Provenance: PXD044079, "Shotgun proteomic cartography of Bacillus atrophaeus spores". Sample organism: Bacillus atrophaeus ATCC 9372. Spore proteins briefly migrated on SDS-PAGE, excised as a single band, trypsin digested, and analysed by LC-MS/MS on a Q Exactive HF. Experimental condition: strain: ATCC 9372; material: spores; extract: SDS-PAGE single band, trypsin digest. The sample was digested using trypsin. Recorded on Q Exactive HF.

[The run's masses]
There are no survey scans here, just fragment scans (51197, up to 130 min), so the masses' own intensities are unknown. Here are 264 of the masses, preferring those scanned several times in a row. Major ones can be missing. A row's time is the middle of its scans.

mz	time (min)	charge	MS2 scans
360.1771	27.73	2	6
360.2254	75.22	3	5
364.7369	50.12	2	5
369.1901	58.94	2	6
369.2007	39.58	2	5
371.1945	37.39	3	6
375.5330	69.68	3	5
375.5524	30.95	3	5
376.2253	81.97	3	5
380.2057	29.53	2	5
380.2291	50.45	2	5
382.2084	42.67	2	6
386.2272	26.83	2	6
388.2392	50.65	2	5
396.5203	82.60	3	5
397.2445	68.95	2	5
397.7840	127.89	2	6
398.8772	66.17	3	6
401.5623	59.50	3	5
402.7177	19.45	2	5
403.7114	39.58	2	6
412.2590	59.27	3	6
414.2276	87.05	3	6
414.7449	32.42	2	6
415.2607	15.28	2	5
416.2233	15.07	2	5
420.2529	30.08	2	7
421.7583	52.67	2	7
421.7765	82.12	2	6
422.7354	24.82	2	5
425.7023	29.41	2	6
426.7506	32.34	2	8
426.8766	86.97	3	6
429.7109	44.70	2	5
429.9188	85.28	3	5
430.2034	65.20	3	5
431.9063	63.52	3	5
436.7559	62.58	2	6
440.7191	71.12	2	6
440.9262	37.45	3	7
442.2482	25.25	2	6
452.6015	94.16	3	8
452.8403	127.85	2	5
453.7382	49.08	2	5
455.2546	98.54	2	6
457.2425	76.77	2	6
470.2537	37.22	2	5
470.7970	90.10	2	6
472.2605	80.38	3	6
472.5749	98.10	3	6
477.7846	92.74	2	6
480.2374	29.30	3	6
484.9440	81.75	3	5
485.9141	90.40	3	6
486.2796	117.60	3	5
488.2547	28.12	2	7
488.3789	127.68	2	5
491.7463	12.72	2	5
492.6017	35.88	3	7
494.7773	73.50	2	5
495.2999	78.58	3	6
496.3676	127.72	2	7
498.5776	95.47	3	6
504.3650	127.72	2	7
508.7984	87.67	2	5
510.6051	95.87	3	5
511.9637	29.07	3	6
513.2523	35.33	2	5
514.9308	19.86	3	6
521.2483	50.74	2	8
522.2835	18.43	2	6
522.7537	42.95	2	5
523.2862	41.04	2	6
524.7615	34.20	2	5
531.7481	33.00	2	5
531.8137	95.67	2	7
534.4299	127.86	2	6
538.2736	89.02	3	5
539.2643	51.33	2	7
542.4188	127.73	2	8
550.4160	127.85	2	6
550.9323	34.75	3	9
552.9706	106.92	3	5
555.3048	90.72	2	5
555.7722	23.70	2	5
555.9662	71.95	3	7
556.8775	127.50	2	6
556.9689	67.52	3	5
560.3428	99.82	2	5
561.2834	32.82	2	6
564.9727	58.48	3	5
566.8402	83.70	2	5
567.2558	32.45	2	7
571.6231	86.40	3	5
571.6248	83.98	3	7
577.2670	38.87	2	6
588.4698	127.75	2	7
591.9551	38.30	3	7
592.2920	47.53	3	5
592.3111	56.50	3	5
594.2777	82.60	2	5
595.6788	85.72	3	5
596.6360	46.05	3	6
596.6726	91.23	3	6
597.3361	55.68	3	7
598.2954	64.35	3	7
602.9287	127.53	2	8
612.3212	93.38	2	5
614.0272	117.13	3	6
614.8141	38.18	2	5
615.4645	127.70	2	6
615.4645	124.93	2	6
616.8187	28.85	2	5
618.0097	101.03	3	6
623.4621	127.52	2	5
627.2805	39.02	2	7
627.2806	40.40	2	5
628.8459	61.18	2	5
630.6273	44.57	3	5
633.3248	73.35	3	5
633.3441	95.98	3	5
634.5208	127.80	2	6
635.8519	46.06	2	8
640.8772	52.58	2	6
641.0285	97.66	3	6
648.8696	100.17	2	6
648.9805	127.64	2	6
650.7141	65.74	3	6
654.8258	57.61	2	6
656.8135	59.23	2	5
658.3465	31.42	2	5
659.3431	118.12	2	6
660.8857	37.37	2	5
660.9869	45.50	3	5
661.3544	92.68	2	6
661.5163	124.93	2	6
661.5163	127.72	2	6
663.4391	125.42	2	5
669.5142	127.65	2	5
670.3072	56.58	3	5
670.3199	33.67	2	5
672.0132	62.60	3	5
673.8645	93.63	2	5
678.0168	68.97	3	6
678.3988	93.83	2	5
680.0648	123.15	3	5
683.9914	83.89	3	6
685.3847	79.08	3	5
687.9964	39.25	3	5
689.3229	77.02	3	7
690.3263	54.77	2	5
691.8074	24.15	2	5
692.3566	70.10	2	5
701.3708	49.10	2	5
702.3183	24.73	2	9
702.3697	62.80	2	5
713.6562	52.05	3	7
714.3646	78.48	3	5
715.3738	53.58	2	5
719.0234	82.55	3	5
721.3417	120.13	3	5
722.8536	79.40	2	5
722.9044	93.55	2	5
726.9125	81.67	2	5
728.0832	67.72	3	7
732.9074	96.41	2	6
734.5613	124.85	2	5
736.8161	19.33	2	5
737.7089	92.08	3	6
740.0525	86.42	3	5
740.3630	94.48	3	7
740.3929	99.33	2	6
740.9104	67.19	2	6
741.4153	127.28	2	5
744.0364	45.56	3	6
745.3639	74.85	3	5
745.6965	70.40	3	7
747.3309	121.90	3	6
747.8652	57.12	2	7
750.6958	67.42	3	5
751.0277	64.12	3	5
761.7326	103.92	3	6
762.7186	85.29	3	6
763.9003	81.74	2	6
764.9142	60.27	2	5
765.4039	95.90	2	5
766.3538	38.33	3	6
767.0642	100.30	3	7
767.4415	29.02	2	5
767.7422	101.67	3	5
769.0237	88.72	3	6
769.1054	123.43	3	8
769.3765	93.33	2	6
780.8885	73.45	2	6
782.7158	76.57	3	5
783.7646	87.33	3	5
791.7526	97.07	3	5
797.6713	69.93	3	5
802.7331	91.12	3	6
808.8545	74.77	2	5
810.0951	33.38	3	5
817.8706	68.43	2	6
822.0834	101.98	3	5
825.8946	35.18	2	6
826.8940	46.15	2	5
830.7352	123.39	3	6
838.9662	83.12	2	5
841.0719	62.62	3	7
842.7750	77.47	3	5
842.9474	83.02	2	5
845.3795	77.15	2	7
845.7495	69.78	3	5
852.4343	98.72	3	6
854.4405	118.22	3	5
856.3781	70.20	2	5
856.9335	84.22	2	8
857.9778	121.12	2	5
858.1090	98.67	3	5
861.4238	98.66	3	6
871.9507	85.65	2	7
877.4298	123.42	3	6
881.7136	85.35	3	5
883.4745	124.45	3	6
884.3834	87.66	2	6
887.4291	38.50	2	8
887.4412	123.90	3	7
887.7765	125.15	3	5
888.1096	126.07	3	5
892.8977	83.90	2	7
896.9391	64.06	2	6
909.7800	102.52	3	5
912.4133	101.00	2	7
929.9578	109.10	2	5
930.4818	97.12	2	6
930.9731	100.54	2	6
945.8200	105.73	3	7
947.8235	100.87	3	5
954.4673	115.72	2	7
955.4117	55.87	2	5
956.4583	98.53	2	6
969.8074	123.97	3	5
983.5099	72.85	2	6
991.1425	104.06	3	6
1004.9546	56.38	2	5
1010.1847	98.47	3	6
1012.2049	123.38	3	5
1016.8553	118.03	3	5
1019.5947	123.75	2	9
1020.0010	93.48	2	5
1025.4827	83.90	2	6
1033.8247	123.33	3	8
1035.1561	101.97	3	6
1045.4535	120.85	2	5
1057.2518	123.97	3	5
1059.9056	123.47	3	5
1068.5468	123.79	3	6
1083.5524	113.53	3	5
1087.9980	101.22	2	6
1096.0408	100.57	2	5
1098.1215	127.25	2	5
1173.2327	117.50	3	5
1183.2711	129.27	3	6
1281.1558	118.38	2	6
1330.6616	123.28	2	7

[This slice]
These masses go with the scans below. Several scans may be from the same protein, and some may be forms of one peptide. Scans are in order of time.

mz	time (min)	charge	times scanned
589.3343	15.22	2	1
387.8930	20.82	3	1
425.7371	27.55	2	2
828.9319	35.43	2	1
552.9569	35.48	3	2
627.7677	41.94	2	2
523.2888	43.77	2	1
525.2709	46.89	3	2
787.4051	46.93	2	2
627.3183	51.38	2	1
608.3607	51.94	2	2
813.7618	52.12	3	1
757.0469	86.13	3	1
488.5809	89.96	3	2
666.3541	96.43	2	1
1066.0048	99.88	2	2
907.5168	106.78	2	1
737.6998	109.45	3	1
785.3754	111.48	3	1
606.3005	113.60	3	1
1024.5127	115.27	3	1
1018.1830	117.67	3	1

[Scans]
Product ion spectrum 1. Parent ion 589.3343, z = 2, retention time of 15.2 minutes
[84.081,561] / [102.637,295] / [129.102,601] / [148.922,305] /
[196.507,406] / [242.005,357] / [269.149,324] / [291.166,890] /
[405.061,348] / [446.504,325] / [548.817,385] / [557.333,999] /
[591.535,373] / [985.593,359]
Call: KGDKVM(ox)VISGK (60%)
Protein: Large ribosomal subunit protein uL24 (rplX, A0ABM5M3N0), if the peptide is right
Peak annotations:
- immonium K-NH3, 84.081
- y1-H2O, 129.102
- y3, 291.166
- precursor-CH4SO 2+, 557.333

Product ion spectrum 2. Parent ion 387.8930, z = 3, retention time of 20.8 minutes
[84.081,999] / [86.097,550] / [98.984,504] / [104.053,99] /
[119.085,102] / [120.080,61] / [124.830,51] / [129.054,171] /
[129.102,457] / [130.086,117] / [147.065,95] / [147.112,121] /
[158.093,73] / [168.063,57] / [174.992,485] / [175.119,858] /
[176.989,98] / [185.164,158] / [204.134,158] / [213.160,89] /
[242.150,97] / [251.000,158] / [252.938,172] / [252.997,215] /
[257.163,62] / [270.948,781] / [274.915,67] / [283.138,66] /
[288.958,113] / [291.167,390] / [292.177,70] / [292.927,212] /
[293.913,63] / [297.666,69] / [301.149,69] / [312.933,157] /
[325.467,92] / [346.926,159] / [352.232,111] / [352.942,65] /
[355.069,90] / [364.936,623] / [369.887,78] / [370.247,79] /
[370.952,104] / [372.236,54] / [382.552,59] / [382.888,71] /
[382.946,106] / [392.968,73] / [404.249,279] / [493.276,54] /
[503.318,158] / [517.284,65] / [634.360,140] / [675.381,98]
Call: KGDKVMVISGK (99%)
Protein: Large ribosomal subunit protein uL24 (rplX, A0ABM5M3N0)
Peak annotations:
- immonium K-NH3, 84.081
- immonium L/I, 86.097
- immonium M, 104.053
- y1-H2O, 129.102
- y1-NH3, 130.086
- y1, 147.112
- y2, 204.134
- b3-H2O, 283.138
- y3, 291.167
- b3, 301.149
- y4, 404.249
- y5, 503.318
- y10 2+, 517.284
- y6, 634.360

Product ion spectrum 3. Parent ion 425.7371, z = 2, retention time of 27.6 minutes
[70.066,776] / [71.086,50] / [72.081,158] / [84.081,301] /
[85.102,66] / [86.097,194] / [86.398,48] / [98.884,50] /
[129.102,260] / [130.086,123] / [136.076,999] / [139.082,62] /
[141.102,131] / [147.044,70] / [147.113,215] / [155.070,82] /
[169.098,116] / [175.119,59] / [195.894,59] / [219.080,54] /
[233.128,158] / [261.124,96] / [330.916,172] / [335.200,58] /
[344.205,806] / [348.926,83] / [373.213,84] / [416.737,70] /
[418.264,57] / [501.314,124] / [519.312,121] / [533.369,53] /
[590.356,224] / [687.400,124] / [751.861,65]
Call: YPATTAVK (99%)
Protein: 3-oxoacyl-(Acyl-carrier-protein) reductase (BATR1942_00935, A0ABM5LTX5)
Peak annotations:
- immonium P, 70.066
- immonium V, 72.081
- immonium K-NH3, 84.081
- y1-H2O, 129.102
- y1-NH3, 130.086
- immonium Y, 136.076
- int. PA-CO, 141.102
- y1, 147.113
- int. PA, 169.098
- a2, 233.128
- b2, 261.124
- y7-H2O 2+, 335.200
- y7 2+, 344.205
- precursor-H2O 2+, 416.737
- y4, 418.264
- y5, 519.312
- y6, 590.356
- y7, 687.400

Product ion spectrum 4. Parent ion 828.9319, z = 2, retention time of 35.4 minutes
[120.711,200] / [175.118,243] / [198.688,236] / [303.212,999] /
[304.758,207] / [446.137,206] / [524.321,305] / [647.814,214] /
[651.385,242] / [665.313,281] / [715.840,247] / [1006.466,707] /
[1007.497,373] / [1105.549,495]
Call: LITSHVSEDVSADKR (90%)
Protein: Geranyltranstransferase (BATR1942_10450, A0ABN3ZFK4)
Peak annotations:
- y1, 175.118
- y2, 303.212
- b6, 651.385
- y12 2+, 665.313
- y13 2+, 715.840
- y9, 1006.466
- y10, 1105.549

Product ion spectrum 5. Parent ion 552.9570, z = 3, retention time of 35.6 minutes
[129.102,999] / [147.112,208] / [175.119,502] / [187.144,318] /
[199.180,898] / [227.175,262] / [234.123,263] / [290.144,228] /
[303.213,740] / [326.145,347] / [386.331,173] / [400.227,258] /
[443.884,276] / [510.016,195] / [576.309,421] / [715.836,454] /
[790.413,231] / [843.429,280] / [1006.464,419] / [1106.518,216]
Call: LITSHVSEDVSADKR (90%)
Protein: Geranyltranstransferase (BATR1942_10450, A0ABN3ZFK4)
Peak annotations:
- y1, 175.119
- a2, 199.180
- b2, 227.175
- y2, 303.213
- int. TSH, 326.145
- y3-H2O, 400.227
- y12 3+, 443.884
- y5, 576.309
- y7, 790.413

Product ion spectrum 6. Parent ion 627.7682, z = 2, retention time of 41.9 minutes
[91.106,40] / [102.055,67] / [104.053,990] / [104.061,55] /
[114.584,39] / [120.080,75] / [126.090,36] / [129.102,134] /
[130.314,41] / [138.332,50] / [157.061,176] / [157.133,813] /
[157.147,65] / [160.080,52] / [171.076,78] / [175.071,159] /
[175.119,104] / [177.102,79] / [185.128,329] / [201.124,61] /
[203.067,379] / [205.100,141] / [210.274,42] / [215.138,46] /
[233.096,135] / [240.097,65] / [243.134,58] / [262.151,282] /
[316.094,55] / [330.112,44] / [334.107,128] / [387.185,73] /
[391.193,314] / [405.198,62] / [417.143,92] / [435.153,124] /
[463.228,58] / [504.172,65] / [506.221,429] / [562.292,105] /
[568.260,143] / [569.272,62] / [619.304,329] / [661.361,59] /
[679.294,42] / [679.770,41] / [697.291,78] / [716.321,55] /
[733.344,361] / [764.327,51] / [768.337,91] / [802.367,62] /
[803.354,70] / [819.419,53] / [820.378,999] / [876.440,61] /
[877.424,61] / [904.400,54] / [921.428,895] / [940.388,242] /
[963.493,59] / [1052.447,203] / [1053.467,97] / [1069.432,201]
Call: SDMTSNLDESR (99%)
Protein: 3-oxoacyl-(Acyl-carrier-protein) reductase (BATR1942_00935, A0ABM5LTX5)
Peak annotations:
- immonium E, 102.055
- immonium M, 104.053
- a2, 175.071
- y1, 175.119
- b2, 203.067
- int. MT-CO, 205.100
- int. MT, 233.096
- y2, 262.151
- b3-H2O, 316.094
- b3, 334.107
- y3, 391.193
- b4-H2O, 417.143
- b4, 435.153
- b5-H2O, 504.172
- y4, 506.221
- y5, 619.304
- y6-NH3, 716.321
- y6, 733.344
- y7-H2O, 802.367
- y7-NH3, 803.354
- y7, 820.378
- y8-NH3, 904.400
- y8, 921.428
Likely interfering peptide: ALEGDAEYEEK, charge 2, m/z 627.28; its peaks: b2 185.128, y3 405.198, y4 568.260, y6 768.337, y8 940.388, y9 1069.432

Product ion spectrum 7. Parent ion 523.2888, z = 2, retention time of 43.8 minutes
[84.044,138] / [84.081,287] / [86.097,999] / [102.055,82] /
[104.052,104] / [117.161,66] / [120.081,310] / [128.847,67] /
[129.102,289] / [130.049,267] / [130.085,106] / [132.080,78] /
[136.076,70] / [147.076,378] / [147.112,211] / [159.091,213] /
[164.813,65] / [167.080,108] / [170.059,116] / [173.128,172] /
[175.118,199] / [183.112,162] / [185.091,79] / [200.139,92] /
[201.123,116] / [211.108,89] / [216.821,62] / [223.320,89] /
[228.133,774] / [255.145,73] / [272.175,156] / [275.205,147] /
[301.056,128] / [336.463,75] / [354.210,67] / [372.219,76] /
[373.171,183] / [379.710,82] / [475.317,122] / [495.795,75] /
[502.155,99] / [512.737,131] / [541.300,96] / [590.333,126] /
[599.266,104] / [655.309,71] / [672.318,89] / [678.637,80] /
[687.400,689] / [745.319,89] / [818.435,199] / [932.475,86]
Call: LNMPDSLKK (99%)
Protein: Geranyltranstransferase (BATR1942_10450, A0ABN3ZFK4)
Peak annotations:
- immonium K-NH3, 84.081
- immonium L/I, 86.097
- immonium M, 104.052
- y1-H2O, 129.102
- y1-NH3, 130.085
- y1, 147.112
- int. SL-CO, 173.128
- int. SL-H2O, 183.112
- a2, 200.139
- int. SL, 201.123
- b2-NH3, 211.108
- b2, 228.133
- y2, 275.205
- y4, 475.317
- y5, 590.333
- y6, 687.400
- y7, 818.435
- y8, 932.475

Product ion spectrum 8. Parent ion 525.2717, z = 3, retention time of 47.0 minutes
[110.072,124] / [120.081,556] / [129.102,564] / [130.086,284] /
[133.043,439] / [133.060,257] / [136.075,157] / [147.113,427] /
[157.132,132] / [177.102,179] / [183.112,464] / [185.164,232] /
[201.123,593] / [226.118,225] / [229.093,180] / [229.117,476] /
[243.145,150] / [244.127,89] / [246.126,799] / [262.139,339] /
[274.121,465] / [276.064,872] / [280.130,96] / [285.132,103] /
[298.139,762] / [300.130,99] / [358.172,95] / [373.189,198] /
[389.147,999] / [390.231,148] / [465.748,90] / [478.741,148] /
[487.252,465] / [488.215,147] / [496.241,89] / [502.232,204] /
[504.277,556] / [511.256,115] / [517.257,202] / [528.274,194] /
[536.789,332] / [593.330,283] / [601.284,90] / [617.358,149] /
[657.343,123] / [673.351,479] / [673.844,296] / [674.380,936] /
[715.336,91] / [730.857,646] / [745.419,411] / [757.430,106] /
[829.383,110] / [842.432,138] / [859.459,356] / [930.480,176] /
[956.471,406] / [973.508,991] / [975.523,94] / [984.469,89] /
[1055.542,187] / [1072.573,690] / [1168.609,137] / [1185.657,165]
Call: IDC(cam)LVNNAGINKDK (99%)
Protein: 3-oxoacyl-(Acyl-carrier-protein) reductase (BATR1942_00935, A0ABM5LTX5)
Peak annotations:
- y1-H2O, 129.102
- y1-NH3, 130.086
- immonium C(cam), 133.043
- y1, 147.113
- a2, 201.123
- int. NN, 229.093
- b2, 229.117
- int. NK, 243.145
- y2-H2O, 244.127
- int. C(cam)L-CO, 246.126
- y2, 262.139
- int. C(cam)L, 274.121
- int. DC(cam), 276.064
- int. NNA, 300.130
- int. NKD, 358.172
- int. C(cam)LV, 373.189
- b3, 389.147
- y3, 390.231
- y9-NH3 2+, 478.741
- y9 2+, 487.252
- int. DC(cam)LV, 488.215
- b4, 502.232
- y4, 504.277
- y10-NH3 2+, 528.274
- y10 2+, 536.789
- y11 2+, 593.330
- y5, 617.358
- y12 2+, 673.351
- y6, 674.380
- b6, 715.336
- y13 2+, 730.857
- y7, 745.419
- b7, 829.383
- y8-NH3, 842.432
- y8, 859.459
- y9-NH3, 956.471
- y9, 973.508
- y10-NH3, 1055.542
- y10, 1072.573
- y11, 1185.657

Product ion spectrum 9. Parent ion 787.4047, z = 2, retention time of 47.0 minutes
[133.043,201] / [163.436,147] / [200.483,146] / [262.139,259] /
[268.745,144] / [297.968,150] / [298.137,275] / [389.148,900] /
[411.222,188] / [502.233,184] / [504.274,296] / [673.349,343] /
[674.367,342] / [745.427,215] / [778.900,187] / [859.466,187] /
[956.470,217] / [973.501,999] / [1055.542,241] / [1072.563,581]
The same neutral mass as scan 8, in a different charge state and at about the same time. The peaks in common include that scan's b4, y2, y4, y7, y8, y9, y10 and y12 2+.
Call: IDC(cam)LVNNAGINKDK (99%)
Protein: 3-oxoacyl-(Acyl-carrier-protein) reductase (BATR1942_00935, A0ABM5LTX5)
Peak annotations:
- immonium C(cam), 133.043
- y2, 262.139
- b3, 389.148
- b4, 502.233
- y4, 504.274
- y12 2+, 673.349
- y7, 745.427
- precursor-NH3 2+, 778.900
- y8, 859.466
- y9-NH3, 956.470
- y9, 973.501
- y10-NH3, 1055.542
- y10, 1072.563

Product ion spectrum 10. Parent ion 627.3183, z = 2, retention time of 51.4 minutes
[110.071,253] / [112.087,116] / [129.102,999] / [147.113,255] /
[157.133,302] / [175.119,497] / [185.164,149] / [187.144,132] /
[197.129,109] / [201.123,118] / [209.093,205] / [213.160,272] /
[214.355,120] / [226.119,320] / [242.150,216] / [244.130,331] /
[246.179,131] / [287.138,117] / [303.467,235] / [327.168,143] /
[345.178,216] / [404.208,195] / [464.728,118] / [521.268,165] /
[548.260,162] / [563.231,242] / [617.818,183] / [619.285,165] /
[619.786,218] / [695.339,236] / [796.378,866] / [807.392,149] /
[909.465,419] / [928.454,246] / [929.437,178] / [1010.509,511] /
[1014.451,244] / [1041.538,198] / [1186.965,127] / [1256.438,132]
Call: DKTITFMNQR (99%)
Protein: 3-oxoacyl-(Acyl-carrier-protein) reductase (BATR1942_00935, A0ABM5LTX5)
Peak annotations:
- immonium R-NH3, 112.087
- y1, 175.119
- b2-H2O, 226.119
- b2, 244.130
- b3-H2O, 327.168
- b3, 345.178
- y4, 548.260
- y5, 695.339
- y6, 796.378
- y7, 909.465
- y8, 1010.509

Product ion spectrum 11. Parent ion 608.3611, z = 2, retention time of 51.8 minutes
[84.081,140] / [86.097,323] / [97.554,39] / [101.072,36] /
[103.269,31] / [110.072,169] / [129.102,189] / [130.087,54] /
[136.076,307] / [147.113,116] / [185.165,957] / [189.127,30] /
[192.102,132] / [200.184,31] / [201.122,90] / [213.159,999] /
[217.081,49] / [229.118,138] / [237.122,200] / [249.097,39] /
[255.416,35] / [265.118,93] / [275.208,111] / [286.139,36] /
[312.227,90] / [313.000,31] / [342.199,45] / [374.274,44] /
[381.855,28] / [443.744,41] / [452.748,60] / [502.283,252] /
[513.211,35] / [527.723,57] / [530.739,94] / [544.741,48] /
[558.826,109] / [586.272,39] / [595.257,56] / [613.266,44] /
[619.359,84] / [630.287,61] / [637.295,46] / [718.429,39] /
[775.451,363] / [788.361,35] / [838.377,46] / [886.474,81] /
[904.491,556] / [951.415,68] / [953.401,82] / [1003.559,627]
Call: VLVEGVNMVKK (99%)
Protein: Large ribosomal subunit protein uL24 (rplX, A0ABM5M3N0)
Peak annotations:
- immonium K-NH3, 84.081
- immonium L/I, 86.097
- y1-H2O, 129.102
- y1-NH3, 130.087
- y1, 147.113
- a2, 185.165
- int. VE-CO, 201.122
- b2, 213.159
- int. VE, 229.118
- y2, 275.208
- int. VEG, 286.139
- b3, 312.227
- int. LVE, 342.199
- y3, 374.274
- y8-H2O 2+, 443.744
- y8 2+, 452.748
- y9 2+, 502.283
- y10 2+, 558.826
- y5, 619.359
- y6, 718.429
- y7, 775.451
- y8-H2O, 886.474
- y8, 904.491
- y9, 1003.559

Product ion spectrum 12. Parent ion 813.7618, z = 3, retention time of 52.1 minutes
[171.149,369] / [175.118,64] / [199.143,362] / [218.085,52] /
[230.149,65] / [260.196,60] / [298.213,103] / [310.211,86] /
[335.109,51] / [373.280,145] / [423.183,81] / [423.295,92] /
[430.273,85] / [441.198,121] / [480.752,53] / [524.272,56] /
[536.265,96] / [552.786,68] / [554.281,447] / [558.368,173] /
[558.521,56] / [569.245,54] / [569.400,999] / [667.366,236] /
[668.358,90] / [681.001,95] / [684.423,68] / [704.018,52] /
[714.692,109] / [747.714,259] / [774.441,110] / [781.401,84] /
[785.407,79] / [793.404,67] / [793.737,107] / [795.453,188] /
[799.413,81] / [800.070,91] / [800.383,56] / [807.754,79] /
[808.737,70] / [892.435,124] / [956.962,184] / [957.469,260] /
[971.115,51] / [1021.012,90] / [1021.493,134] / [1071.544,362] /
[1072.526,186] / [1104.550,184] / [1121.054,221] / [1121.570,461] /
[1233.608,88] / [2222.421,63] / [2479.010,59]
Call: unidentified

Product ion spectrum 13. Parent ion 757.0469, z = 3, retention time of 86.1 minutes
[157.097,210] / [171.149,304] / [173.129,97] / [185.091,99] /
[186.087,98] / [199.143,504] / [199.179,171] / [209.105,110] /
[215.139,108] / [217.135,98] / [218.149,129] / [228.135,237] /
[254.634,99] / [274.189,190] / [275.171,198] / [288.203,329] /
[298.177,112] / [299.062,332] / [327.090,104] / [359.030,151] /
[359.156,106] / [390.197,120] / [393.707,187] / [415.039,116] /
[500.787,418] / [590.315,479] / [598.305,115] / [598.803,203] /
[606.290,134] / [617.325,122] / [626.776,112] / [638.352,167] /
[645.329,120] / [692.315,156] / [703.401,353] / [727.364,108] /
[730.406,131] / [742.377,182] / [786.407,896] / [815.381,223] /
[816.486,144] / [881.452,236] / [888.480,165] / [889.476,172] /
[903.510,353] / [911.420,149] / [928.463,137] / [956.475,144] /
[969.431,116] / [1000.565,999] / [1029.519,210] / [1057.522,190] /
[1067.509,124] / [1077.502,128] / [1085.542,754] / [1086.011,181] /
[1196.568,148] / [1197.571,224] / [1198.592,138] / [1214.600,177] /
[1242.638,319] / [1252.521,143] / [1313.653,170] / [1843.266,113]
Call: VGSDTTNDKSTYPSLLSLDGAK (99%)
Protein: Geranyltranstransferase (BATR1942_10450, A0ABN3ZFK4)
Peak annotations:
- b2, 157.097
- y2, 218.149
- y3, 275.171
- int. PSL, 298.177
- b4, 359.156
- y4, 390.197
- y10 2+, 500.787
- y6, 590.315
- b12-NH3 2+, 626.776
- y7, 703.401
- y8, 816.486
- y9, 903.510
- y10, 1000.565
- y21 2+, 1085.542
- b12-NH3, 1252.521

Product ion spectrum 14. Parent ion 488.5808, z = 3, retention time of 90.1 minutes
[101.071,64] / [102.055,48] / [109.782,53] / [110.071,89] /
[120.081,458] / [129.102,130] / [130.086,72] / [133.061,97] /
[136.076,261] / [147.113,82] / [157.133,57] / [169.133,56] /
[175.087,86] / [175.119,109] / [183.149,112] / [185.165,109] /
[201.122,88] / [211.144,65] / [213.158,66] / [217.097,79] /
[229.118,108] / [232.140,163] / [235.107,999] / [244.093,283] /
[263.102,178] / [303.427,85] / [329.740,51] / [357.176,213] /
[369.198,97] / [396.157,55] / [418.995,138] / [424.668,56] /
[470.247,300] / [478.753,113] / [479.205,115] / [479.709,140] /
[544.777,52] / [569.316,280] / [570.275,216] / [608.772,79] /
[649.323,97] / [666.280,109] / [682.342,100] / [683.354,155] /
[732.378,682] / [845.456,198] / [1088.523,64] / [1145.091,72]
Call: DFIDQIYVTHGR (99%)
Protein: 3-oxoacyl-(Acyl-carrier-protein) reductase (BATR1942_00935, A0ABM5LTX5)
Peak annotations:
- immonium Q, 101.071
- immonium H, 110.071
- immonium F, 120.081
- immonium Y, 136.076
- y1, 175.119
- int. VT, 201.122
- int. ID, 229.118
- y2, 232.140
- a2, 235.107
- int. DQ, 244.093
- b2, 263.102
- int. IDQ, 357.176
- y3, 369.198
- y4, 470.247
- y8-NH3 2+, 478.753
- y9 2+, 544.777
- y5, 569.316
- y6, 732.378
- y7, 845.456

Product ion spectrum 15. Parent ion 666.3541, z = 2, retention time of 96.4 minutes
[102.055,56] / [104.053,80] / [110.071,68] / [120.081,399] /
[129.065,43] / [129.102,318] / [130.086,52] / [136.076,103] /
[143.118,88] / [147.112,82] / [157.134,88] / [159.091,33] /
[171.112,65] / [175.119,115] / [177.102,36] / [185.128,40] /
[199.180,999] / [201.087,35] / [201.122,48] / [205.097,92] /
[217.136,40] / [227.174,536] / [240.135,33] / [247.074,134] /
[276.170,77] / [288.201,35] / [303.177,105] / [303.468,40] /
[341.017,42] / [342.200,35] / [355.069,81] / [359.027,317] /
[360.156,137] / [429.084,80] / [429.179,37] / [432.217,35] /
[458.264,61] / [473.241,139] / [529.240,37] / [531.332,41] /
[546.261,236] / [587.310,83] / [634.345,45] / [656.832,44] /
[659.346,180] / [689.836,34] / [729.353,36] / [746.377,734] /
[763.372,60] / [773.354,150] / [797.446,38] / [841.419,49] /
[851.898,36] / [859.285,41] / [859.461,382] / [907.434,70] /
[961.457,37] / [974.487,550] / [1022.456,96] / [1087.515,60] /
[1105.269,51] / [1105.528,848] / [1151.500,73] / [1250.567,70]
Call: LIMDISLNEGAR (99%)
Protein: Positive regulator of sigma-B activity (BATR1942_04640, A0ABN3Z8H6)
Peak annotations:
- immonium E, 102.055
- immonium M, 104.053
- int. GA, 129.065
- y1, 175.119
- a2, 199.180
- int. IS, 201.122
- b2, 227.174
- int. MD, 247.074
- y3, 303.177
- int. IMD, 360.156
- y4, 432.217
- b4, 473.241
- y5-NH3, 529.240
- y5, 546.261
- y6, 659.346
- y7-NH3, 729.353
- y7, 746.377
- y8, 859.461
- y9, 974.487
- y10-H2O, 1087.515
- y10, 1105.528

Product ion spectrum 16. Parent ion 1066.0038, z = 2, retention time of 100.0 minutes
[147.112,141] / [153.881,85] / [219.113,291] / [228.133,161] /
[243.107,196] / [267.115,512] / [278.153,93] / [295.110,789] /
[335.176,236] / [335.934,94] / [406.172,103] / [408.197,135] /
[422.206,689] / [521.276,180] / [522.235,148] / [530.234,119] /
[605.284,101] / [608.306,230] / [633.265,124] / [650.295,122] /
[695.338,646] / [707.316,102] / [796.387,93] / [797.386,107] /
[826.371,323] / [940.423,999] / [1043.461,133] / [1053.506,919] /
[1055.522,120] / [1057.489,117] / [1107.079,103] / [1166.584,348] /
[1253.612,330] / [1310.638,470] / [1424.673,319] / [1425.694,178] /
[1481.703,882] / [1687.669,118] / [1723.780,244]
Call: YMINQGNGSIINMSSVSGMK (99%)
Protein: 3-oxoacyl-(Acyl-carrier-protein) reductase (BATR1942_00935, A0ABM5LTX5)
Peak annotations:
- y1, 147.112
- int. IN, 228.133
- int. NQ, 243.107
- a2, 267.115
- y2, 278.153
- b2, 295.110
- y3, 335.176
- b3, 408.197
- y4, 422.206
- y5, 521.276
- b4, 522.235
- y6, 608.306
- b5-NH3, 633.265
- b5, 650.295
- y7, 695.338
- b6, 707.316
- y16-H2O 2+, 796.387
- y8, 826.371
- y9, 940.423
- y10, 1053.506
- precursor-NH3 2+, 1057.489
- y11, 1166.584
- y12, 1253.612
- y13, 1310.638
- y14, 1424.673
- y15, 1481.703
- y17, 1723.780

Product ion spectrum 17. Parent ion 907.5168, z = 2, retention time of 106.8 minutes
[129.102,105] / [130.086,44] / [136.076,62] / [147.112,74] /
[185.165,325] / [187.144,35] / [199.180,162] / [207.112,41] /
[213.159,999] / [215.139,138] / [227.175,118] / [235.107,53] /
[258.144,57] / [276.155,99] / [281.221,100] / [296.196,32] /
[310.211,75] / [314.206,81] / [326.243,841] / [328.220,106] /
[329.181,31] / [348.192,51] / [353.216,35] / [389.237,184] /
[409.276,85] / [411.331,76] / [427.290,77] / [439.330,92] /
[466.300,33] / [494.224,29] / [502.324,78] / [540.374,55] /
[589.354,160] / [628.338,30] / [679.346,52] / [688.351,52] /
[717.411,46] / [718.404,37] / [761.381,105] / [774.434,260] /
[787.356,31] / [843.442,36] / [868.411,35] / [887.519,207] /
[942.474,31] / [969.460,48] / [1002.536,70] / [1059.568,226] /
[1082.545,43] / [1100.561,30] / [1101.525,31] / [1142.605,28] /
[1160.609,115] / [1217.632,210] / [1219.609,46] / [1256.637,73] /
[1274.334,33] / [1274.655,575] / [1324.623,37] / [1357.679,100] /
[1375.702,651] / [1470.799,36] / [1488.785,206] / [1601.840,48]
Call: LVIITGGTGDLGQSIIEK (99%)
Protein: 3-oxoacyl-(Acyl-carrier-protein) reductase (BATR1942_00935, A0ABM5LTX5)
Peak annotations:
- y1-H2O, 129.102
- y1-NH3, 130.086
- y1, 147.112
- a2, 185.165
- int. IT-CO, 187.144
- int. II-CO, 199.180
- b2, 213.159
- int. IT, 215.139
- int. II, 227.175
- y2-H2O, 258.144
- y2, 276.155
- int. SII-H2O, 296.196
- int. IIT-H2O, 310.211
- int. SII, 314.206
- b3, 326.243
- int. IIT, 328.220
- int. QSI, 329.181
- y3, 389.237
- a4, 411.331
- int. VIIT, 427.290
- b4, 439.330
- y4, 502.324
- b5, 540.374
- y5, 589.354
- y14-H2O 2+, 679.346
- y14 2+, 688.351
- y6, 717.411
- y7, 774.434
- y8, 887.519
- y9, 1002.536
- y10, 1059.568
- y11-H2O, 1142.605
- y11, 1160.609
- y12, 1217.632
- y13-H2O, 1256.637
- y13, 1274.655
- y14, 1375.702
- y15, 1488.785

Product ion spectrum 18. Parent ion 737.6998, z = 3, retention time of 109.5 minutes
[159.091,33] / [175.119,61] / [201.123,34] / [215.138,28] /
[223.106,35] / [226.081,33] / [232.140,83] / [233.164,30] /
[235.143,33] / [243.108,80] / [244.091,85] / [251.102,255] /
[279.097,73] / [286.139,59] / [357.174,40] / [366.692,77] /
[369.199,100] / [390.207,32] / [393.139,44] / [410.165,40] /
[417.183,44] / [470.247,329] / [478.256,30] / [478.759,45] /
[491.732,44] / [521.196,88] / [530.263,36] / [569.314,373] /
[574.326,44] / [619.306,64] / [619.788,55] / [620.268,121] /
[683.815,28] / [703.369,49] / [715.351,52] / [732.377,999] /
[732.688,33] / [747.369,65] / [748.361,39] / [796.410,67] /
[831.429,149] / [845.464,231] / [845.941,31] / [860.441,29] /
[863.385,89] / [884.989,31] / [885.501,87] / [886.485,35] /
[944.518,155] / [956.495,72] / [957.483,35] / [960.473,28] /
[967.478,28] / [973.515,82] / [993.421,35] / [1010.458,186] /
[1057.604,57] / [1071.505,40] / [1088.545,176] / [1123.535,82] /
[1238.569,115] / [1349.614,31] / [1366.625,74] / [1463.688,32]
Against scan 14, this peptide measures about 747.36 Da heavier. Recurring here: scan 14's y1, y2, y3, y4, y5, y6 and y7. Shifted by that mass: scan 14's b2 to 1010.458 (b8 here).
Call: DYNQVKDFIDQIYVTHGR (99%)
Protein: 3-oxoacyl-(Acyl-carrier-protein) reductase (BATR1942_00935, A0ABM5LTX5)
Peak annotations:
- y1, 175.119
- int. VT, 201.123
- y2, 232.140
- int. NQ, 243.108
- int. DQ, 244.091
- a2, 251.102
- b2, 279.097
- int. IDQ, 357.174
- y6 2+, 366.692
- y3, 369.199
- b3, 393.139
- y4, 470.247
- y8-H2O 2+, 478.256
- b4, 521.196
- y5, 569.314
- b10 2+, 619.788
- b5, 620.268
- b11 2+, 683.815
- y6-NH3, 715.351
- y6, 732.377
- b6, 748.361
- y13 2+, 796.410
- y7, 845.464
- y14 2+, 845.941
- b7, 863.385
- y8-NH3, 956.495
- y8, 973.515
- b8-NH3, 993.421
- b8, 1010.458
- y9, 1088.545
- b9, 1123.535
- b10, 1238.569
- b11, 1366.625

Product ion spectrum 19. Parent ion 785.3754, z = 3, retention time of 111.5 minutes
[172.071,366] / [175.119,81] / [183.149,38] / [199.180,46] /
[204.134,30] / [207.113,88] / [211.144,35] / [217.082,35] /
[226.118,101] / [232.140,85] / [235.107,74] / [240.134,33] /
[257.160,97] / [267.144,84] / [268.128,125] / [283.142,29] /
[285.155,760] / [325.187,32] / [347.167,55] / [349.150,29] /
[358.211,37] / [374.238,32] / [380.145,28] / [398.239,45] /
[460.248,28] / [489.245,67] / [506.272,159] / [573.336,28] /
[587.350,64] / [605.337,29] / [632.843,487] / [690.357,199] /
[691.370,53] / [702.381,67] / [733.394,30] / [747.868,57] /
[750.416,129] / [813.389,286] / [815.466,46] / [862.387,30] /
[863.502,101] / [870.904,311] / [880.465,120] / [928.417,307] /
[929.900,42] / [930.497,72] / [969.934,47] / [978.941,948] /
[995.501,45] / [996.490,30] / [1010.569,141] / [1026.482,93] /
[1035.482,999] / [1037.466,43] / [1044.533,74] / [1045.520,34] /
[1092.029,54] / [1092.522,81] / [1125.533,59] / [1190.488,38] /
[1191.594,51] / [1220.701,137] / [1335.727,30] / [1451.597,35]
Call: NGLLTDDMDDLRDFQVPYAR (90%)
Protein: Malate dehydrogenase (BATR1942_12745, A0ABM5M063)
Peak annotations:
- b2, 172.071
- y1, 175.119
- int. TD, 217.082
- a3, 257.160
- b3-H2O, 267.144
- b3-NH3, 268.128
- b3, 285.155
- int. QVP, 325.187
- b4, 398.239
- y4-NH3, 489.245
- y4, 506.272
- y5, 605.337
- y10 2+, 632.843
- y11 2+, 690.357
- y6, 733.394
- y12 2+, 747.868
- y13 2+, 813.389
- y14-NH3 2+, 862.387
- y14 2+, 870.904
- y7, 880.465
- y15 2+, 928.417
- y16-H2O 2+, 969.934
- y16 2+, 978.941
- y8, 995.501
- y17-H2O 2+, 1026.482
- y17 2+, 1035.482
- y18 2+, 1092.029
- y18 2+ isotope, 1092.522
Likely interfering peptide: AYNPLFIYGGVGLGK, charge 2, m/z 784.93; its peaks: y2 204.134, b2 235.107, b3 349.150, y4 374.238, y7 587.350, y8 750.416, y9 863.502, y10 1010.569, y12 1220.701

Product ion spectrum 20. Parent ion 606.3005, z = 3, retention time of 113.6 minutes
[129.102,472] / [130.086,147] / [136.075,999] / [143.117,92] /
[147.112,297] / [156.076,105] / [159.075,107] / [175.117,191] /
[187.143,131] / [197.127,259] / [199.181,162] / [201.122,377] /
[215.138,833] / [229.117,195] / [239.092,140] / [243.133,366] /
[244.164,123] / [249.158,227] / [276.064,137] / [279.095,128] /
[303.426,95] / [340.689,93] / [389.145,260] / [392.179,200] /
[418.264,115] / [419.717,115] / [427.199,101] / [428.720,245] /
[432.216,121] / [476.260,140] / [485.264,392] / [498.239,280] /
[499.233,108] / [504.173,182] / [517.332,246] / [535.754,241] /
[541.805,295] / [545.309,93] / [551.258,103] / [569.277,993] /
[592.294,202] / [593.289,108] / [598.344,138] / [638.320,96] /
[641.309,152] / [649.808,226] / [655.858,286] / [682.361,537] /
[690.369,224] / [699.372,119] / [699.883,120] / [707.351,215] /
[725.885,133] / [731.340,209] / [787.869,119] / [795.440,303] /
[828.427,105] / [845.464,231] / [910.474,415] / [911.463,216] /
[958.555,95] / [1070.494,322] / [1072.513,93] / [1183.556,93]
Call: ELLYDLC(cam)DLIAARDH (99%)
Protein: Geranyltranstransferase (BATR1942_10450, A0ABN3ZFK4)
Peak annotations:
- immonium Y, 136.075
- y1, 156.076
- int. DL-CO, 201.122
- a2, 215.138
- int. DL, 229.117
- b2, 243.133
- int. C(cam)D, 276.064
- int. YD, 279.095
- int. DLC(cam), 389.145
- int. LYD, 392.179
- y3, 427.199
- y4, 498.239
- int. DLC(cam)D, 504.173
- y9 2+, 535.754
- y5-H2O, 551.258
- y5, 569.277
- y10 2+, 592.294
- y11 2+, 649.808
- y6, 682.361
- y12 2+, 731.340
- y13 2+, 787.869
- y7, 795.440
- y8, 910.474
- y9, 1070.494

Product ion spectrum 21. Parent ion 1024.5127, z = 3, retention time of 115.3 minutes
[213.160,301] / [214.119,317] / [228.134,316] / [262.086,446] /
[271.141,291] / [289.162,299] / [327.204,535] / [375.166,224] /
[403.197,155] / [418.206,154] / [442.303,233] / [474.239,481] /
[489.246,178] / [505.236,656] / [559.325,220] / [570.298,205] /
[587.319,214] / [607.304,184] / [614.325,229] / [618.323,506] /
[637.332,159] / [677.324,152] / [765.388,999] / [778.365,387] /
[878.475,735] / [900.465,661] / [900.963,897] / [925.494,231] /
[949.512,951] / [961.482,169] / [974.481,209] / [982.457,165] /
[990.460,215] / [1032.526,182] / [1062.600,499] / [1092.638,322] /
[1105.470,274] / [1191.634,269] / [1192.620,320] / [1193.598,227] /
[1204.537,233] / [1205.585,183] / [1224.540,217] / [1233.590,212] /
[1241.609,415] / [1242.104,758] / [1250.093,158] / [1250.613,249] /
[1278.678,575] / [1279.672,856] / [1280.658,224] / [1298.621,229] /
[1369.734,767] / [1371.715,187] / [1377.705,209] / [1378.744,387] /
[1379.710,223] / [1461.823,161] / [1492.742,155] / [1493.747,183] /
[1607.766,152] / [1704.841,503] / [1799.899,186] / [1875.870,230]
Call: LVNM(ox)IPMQHLGNPDDVSELALFLSENR as its M+3 isotope (85%); or LVNM(ox)IPMQHLGN(deam)PDDVSELALFLSENR as its M+2 isotope (10%)
Either deamidation, or the instrument picked a heavier isotope.
Protein: 3-oxoacyl-(Acyl-carrier-protein) reductase (BATR1942_00935, A0ABM5LTX5)
Peak annotations (best match):
- b2, 213.160
- int. VN, 214.119
- int. NM(ox), 262.086
- y2, 289.162
- b3, 327.204
- y3, 418.206
- b4, 474.239
- y4, 505.236
- a5, 559.325
- b5-NH3, 570.298
- b5, 587.319
- int. PMQHL, 607.304
- y5, 618.323
- y6, 765.388
- y7, 878.475
- y8, 949.512
- y9, 1062.600
- y10, 1191.634
- b10, 1193.598
- b11-NH3, 1233.590
- y22 2+, 1241.609
- y22 2+ isotope, 1242.104
- y11, 1278.678
- y11 isotope, 1279.672
- y13, 1492.742
- y13 isotope, 1493.747
- y14, 1607.766
- y15, 1704.841

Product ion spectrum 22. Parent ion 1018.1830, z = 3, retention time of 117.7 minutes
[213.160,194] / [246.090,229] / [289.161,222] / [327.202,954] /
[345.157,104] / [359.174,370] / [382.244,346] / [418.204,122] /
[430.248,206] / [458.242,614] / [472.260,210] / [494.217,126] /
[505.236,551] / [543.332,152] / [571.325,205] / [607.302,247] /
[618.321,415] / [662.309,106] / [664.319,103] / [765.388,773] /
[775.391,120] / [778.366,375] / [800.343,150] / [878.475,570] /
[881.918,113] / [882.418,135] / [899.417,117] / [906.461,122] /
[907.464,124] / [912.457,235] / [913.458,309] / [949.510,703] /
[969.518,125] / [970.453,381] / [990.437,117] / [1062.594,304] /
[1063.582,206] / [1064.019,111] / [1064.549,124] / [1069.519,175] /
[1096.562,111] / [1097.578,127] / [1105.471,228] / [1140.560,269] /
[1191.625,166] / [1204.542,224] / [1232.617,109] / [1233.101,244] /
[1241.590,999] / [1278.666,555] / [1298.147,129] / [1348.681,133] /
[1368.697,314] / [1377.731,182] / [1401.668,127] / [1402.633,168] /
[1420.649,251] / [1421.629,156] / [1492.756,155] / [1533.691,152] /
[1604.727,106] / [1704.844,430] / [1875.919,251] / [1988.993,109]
Call: LVNMIPMQHLGNPDDVSELALFLSENR (99%)
Protein: 3-oxoacyl-(Acyl-carrier-protein) reductase (BATR1942_00935, A0ABM5LTX5)
Peak annotations:
- b2, 213.160
- int. NM, 246.090
- y2, 289.161
- b3, 327.202
- int. VNM, 345.157
- int. NMI, 359.174
- y3, 418.204
- a4, 430.248
- b4, 458.242
- int. PMQH, 494.217
- y4, 505.236
- a5, 543.332
- b5, 571.325
- int. PMQHL, 607.302
- y5, 618.321
- int. PMQHLG, 664.319
- y6, 765.388
- y7, 878.475
- y8, 949.510
- y9, 1062.594
- y10, 1191.625
- y22-NH3 2+, 1233.101
- y11, 1278.666
- y23 2+, 1298.147
- b12, 1348.681
- y12, 1377.731
- y13, 1492.756
- y15, 1704.844
- y17, 1875.919
- y18, 1988.993

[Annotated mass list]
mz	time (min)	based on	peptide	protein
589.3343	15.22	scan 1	KGDKVM(ox)VISGK (uncertain)	rplX, if the peptide is right
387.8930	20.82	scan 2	KGDKVMVISGK	rplX
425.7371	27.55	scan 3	YPATTAVK	3-oxoacyl-(Acyl-carrier-protein) reductase (A0ABM5LTX5)
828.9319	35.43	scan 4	LITSHVSEDVSADKR	Geranyltranstransferase (A0ABN3ZFK4)
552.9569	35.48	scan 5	LITSHVSEDVSADKR	Geranyltranstransferase (A0ABN3ZFK4)
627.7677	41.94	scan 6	SDMTSNLDESR	3-oxoacyl-(Acyl-carrier-protein) reductase (A0ABM5LTX5)
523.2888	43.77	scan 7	LNMPDSLKK	Geranyltranstransferase (A0ABN3ZFK4)
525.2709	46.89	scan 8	IDC(cam)LVNNAGINKDK	3-oxoacyl-(Acyl-carrier-protein) reductase (A0ABM5LTX5)
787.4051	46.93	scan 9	IDC(cam)LVNNAGINKDK	3-oxoacyl-(Acyl-carrier-protein) reductase (A0ABM5LTX5)
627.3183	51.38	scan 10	DKTITFMNQR	3-oxoacyl-(Acyl-carrier-protein) reductase (A0ABM5LTX5)
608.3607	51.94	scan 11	VLVEGVNMVKK	rplX
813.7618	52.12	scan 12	no label	-
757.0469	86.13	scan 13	VGSDTTNDKSTYPSLLSLDGAK	Geranyltranstransferase (A0ABN3ZFK4)
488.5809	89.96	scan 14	DFIDQIYVTHGR	3-oxoacyl-(Acyl-carrier-protein) reductase (A0ABM5LTX5)
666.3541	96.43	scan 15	LIMDISLNEGAR	Positive regulator of sigma-B activity (A0ABN3Z8H6)
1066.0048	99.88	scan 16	YMINQGNGSIINMSSVSGMK	3-oxoacyl-(Acyl-carrier-protein) reductase (A0ABM5LTX5)
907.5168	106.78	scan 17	LVIITGGTGDLGQSIIEK	3-oxoacyl-(Acyl-carrier-protein) reductase (A0ABM5LTX5)
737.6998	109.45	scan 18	DYNQVKDFIDQIYVTHGR	3-oxoacyl-(Acyl-carrier-protein) reductase (A0ABM5LTX5)
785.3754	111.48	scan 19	NGLLTDDMDDLRDFQVPYAR	Malate dehydrogenase (A0ABM5M063)
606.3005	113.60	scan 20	ELLYDLC(cam)DLIAARDH	Geranyltranstransferase (A0ABN3ZFK4)
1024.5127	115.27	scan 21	LVNM(ox)IPMQHLGNPDDVSELALFLSENR as its M+3 isotope	3-oxoacyl-(Acyl-carrier-protein) reductase (A0ABM5LTX5)
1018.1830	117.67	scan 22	LVNMIPMQHLGNPDDVSELALFLSENR	3-oxoacyl-(Acyl-carrier-protein) reductase (A0ABM5LTX5)

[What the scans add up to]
- Scans 2 and 11: 2 peptides of Large ribosomal subunit protein uL24 (rplX, A0ABM5M3N0). These scans cover residues 5-15 and 33-43 of its 103 residues. Scan 1 may belong here too.
- Scans 3, 6, 8, 9, 10, 14, 16, 17, 18, 21 and 22: 9 peptides of 3-oxoacyl-(Acyl-carrier-protein) reductase (BATR1942_00935, A0ABM5LTX5). These scans cover residues 4-21, 47-54, 59-98, 121-140 and 183-220 of its 237 residues.
- Scans 4, 5, 7, 13 and 20: 4 peptides of Geranyltranstransferase (BATR1942_10450, A0ABN3ZFK4). These scans cover residues 27-35, 125-139, 239-260 and 282-296 of its 296 residues.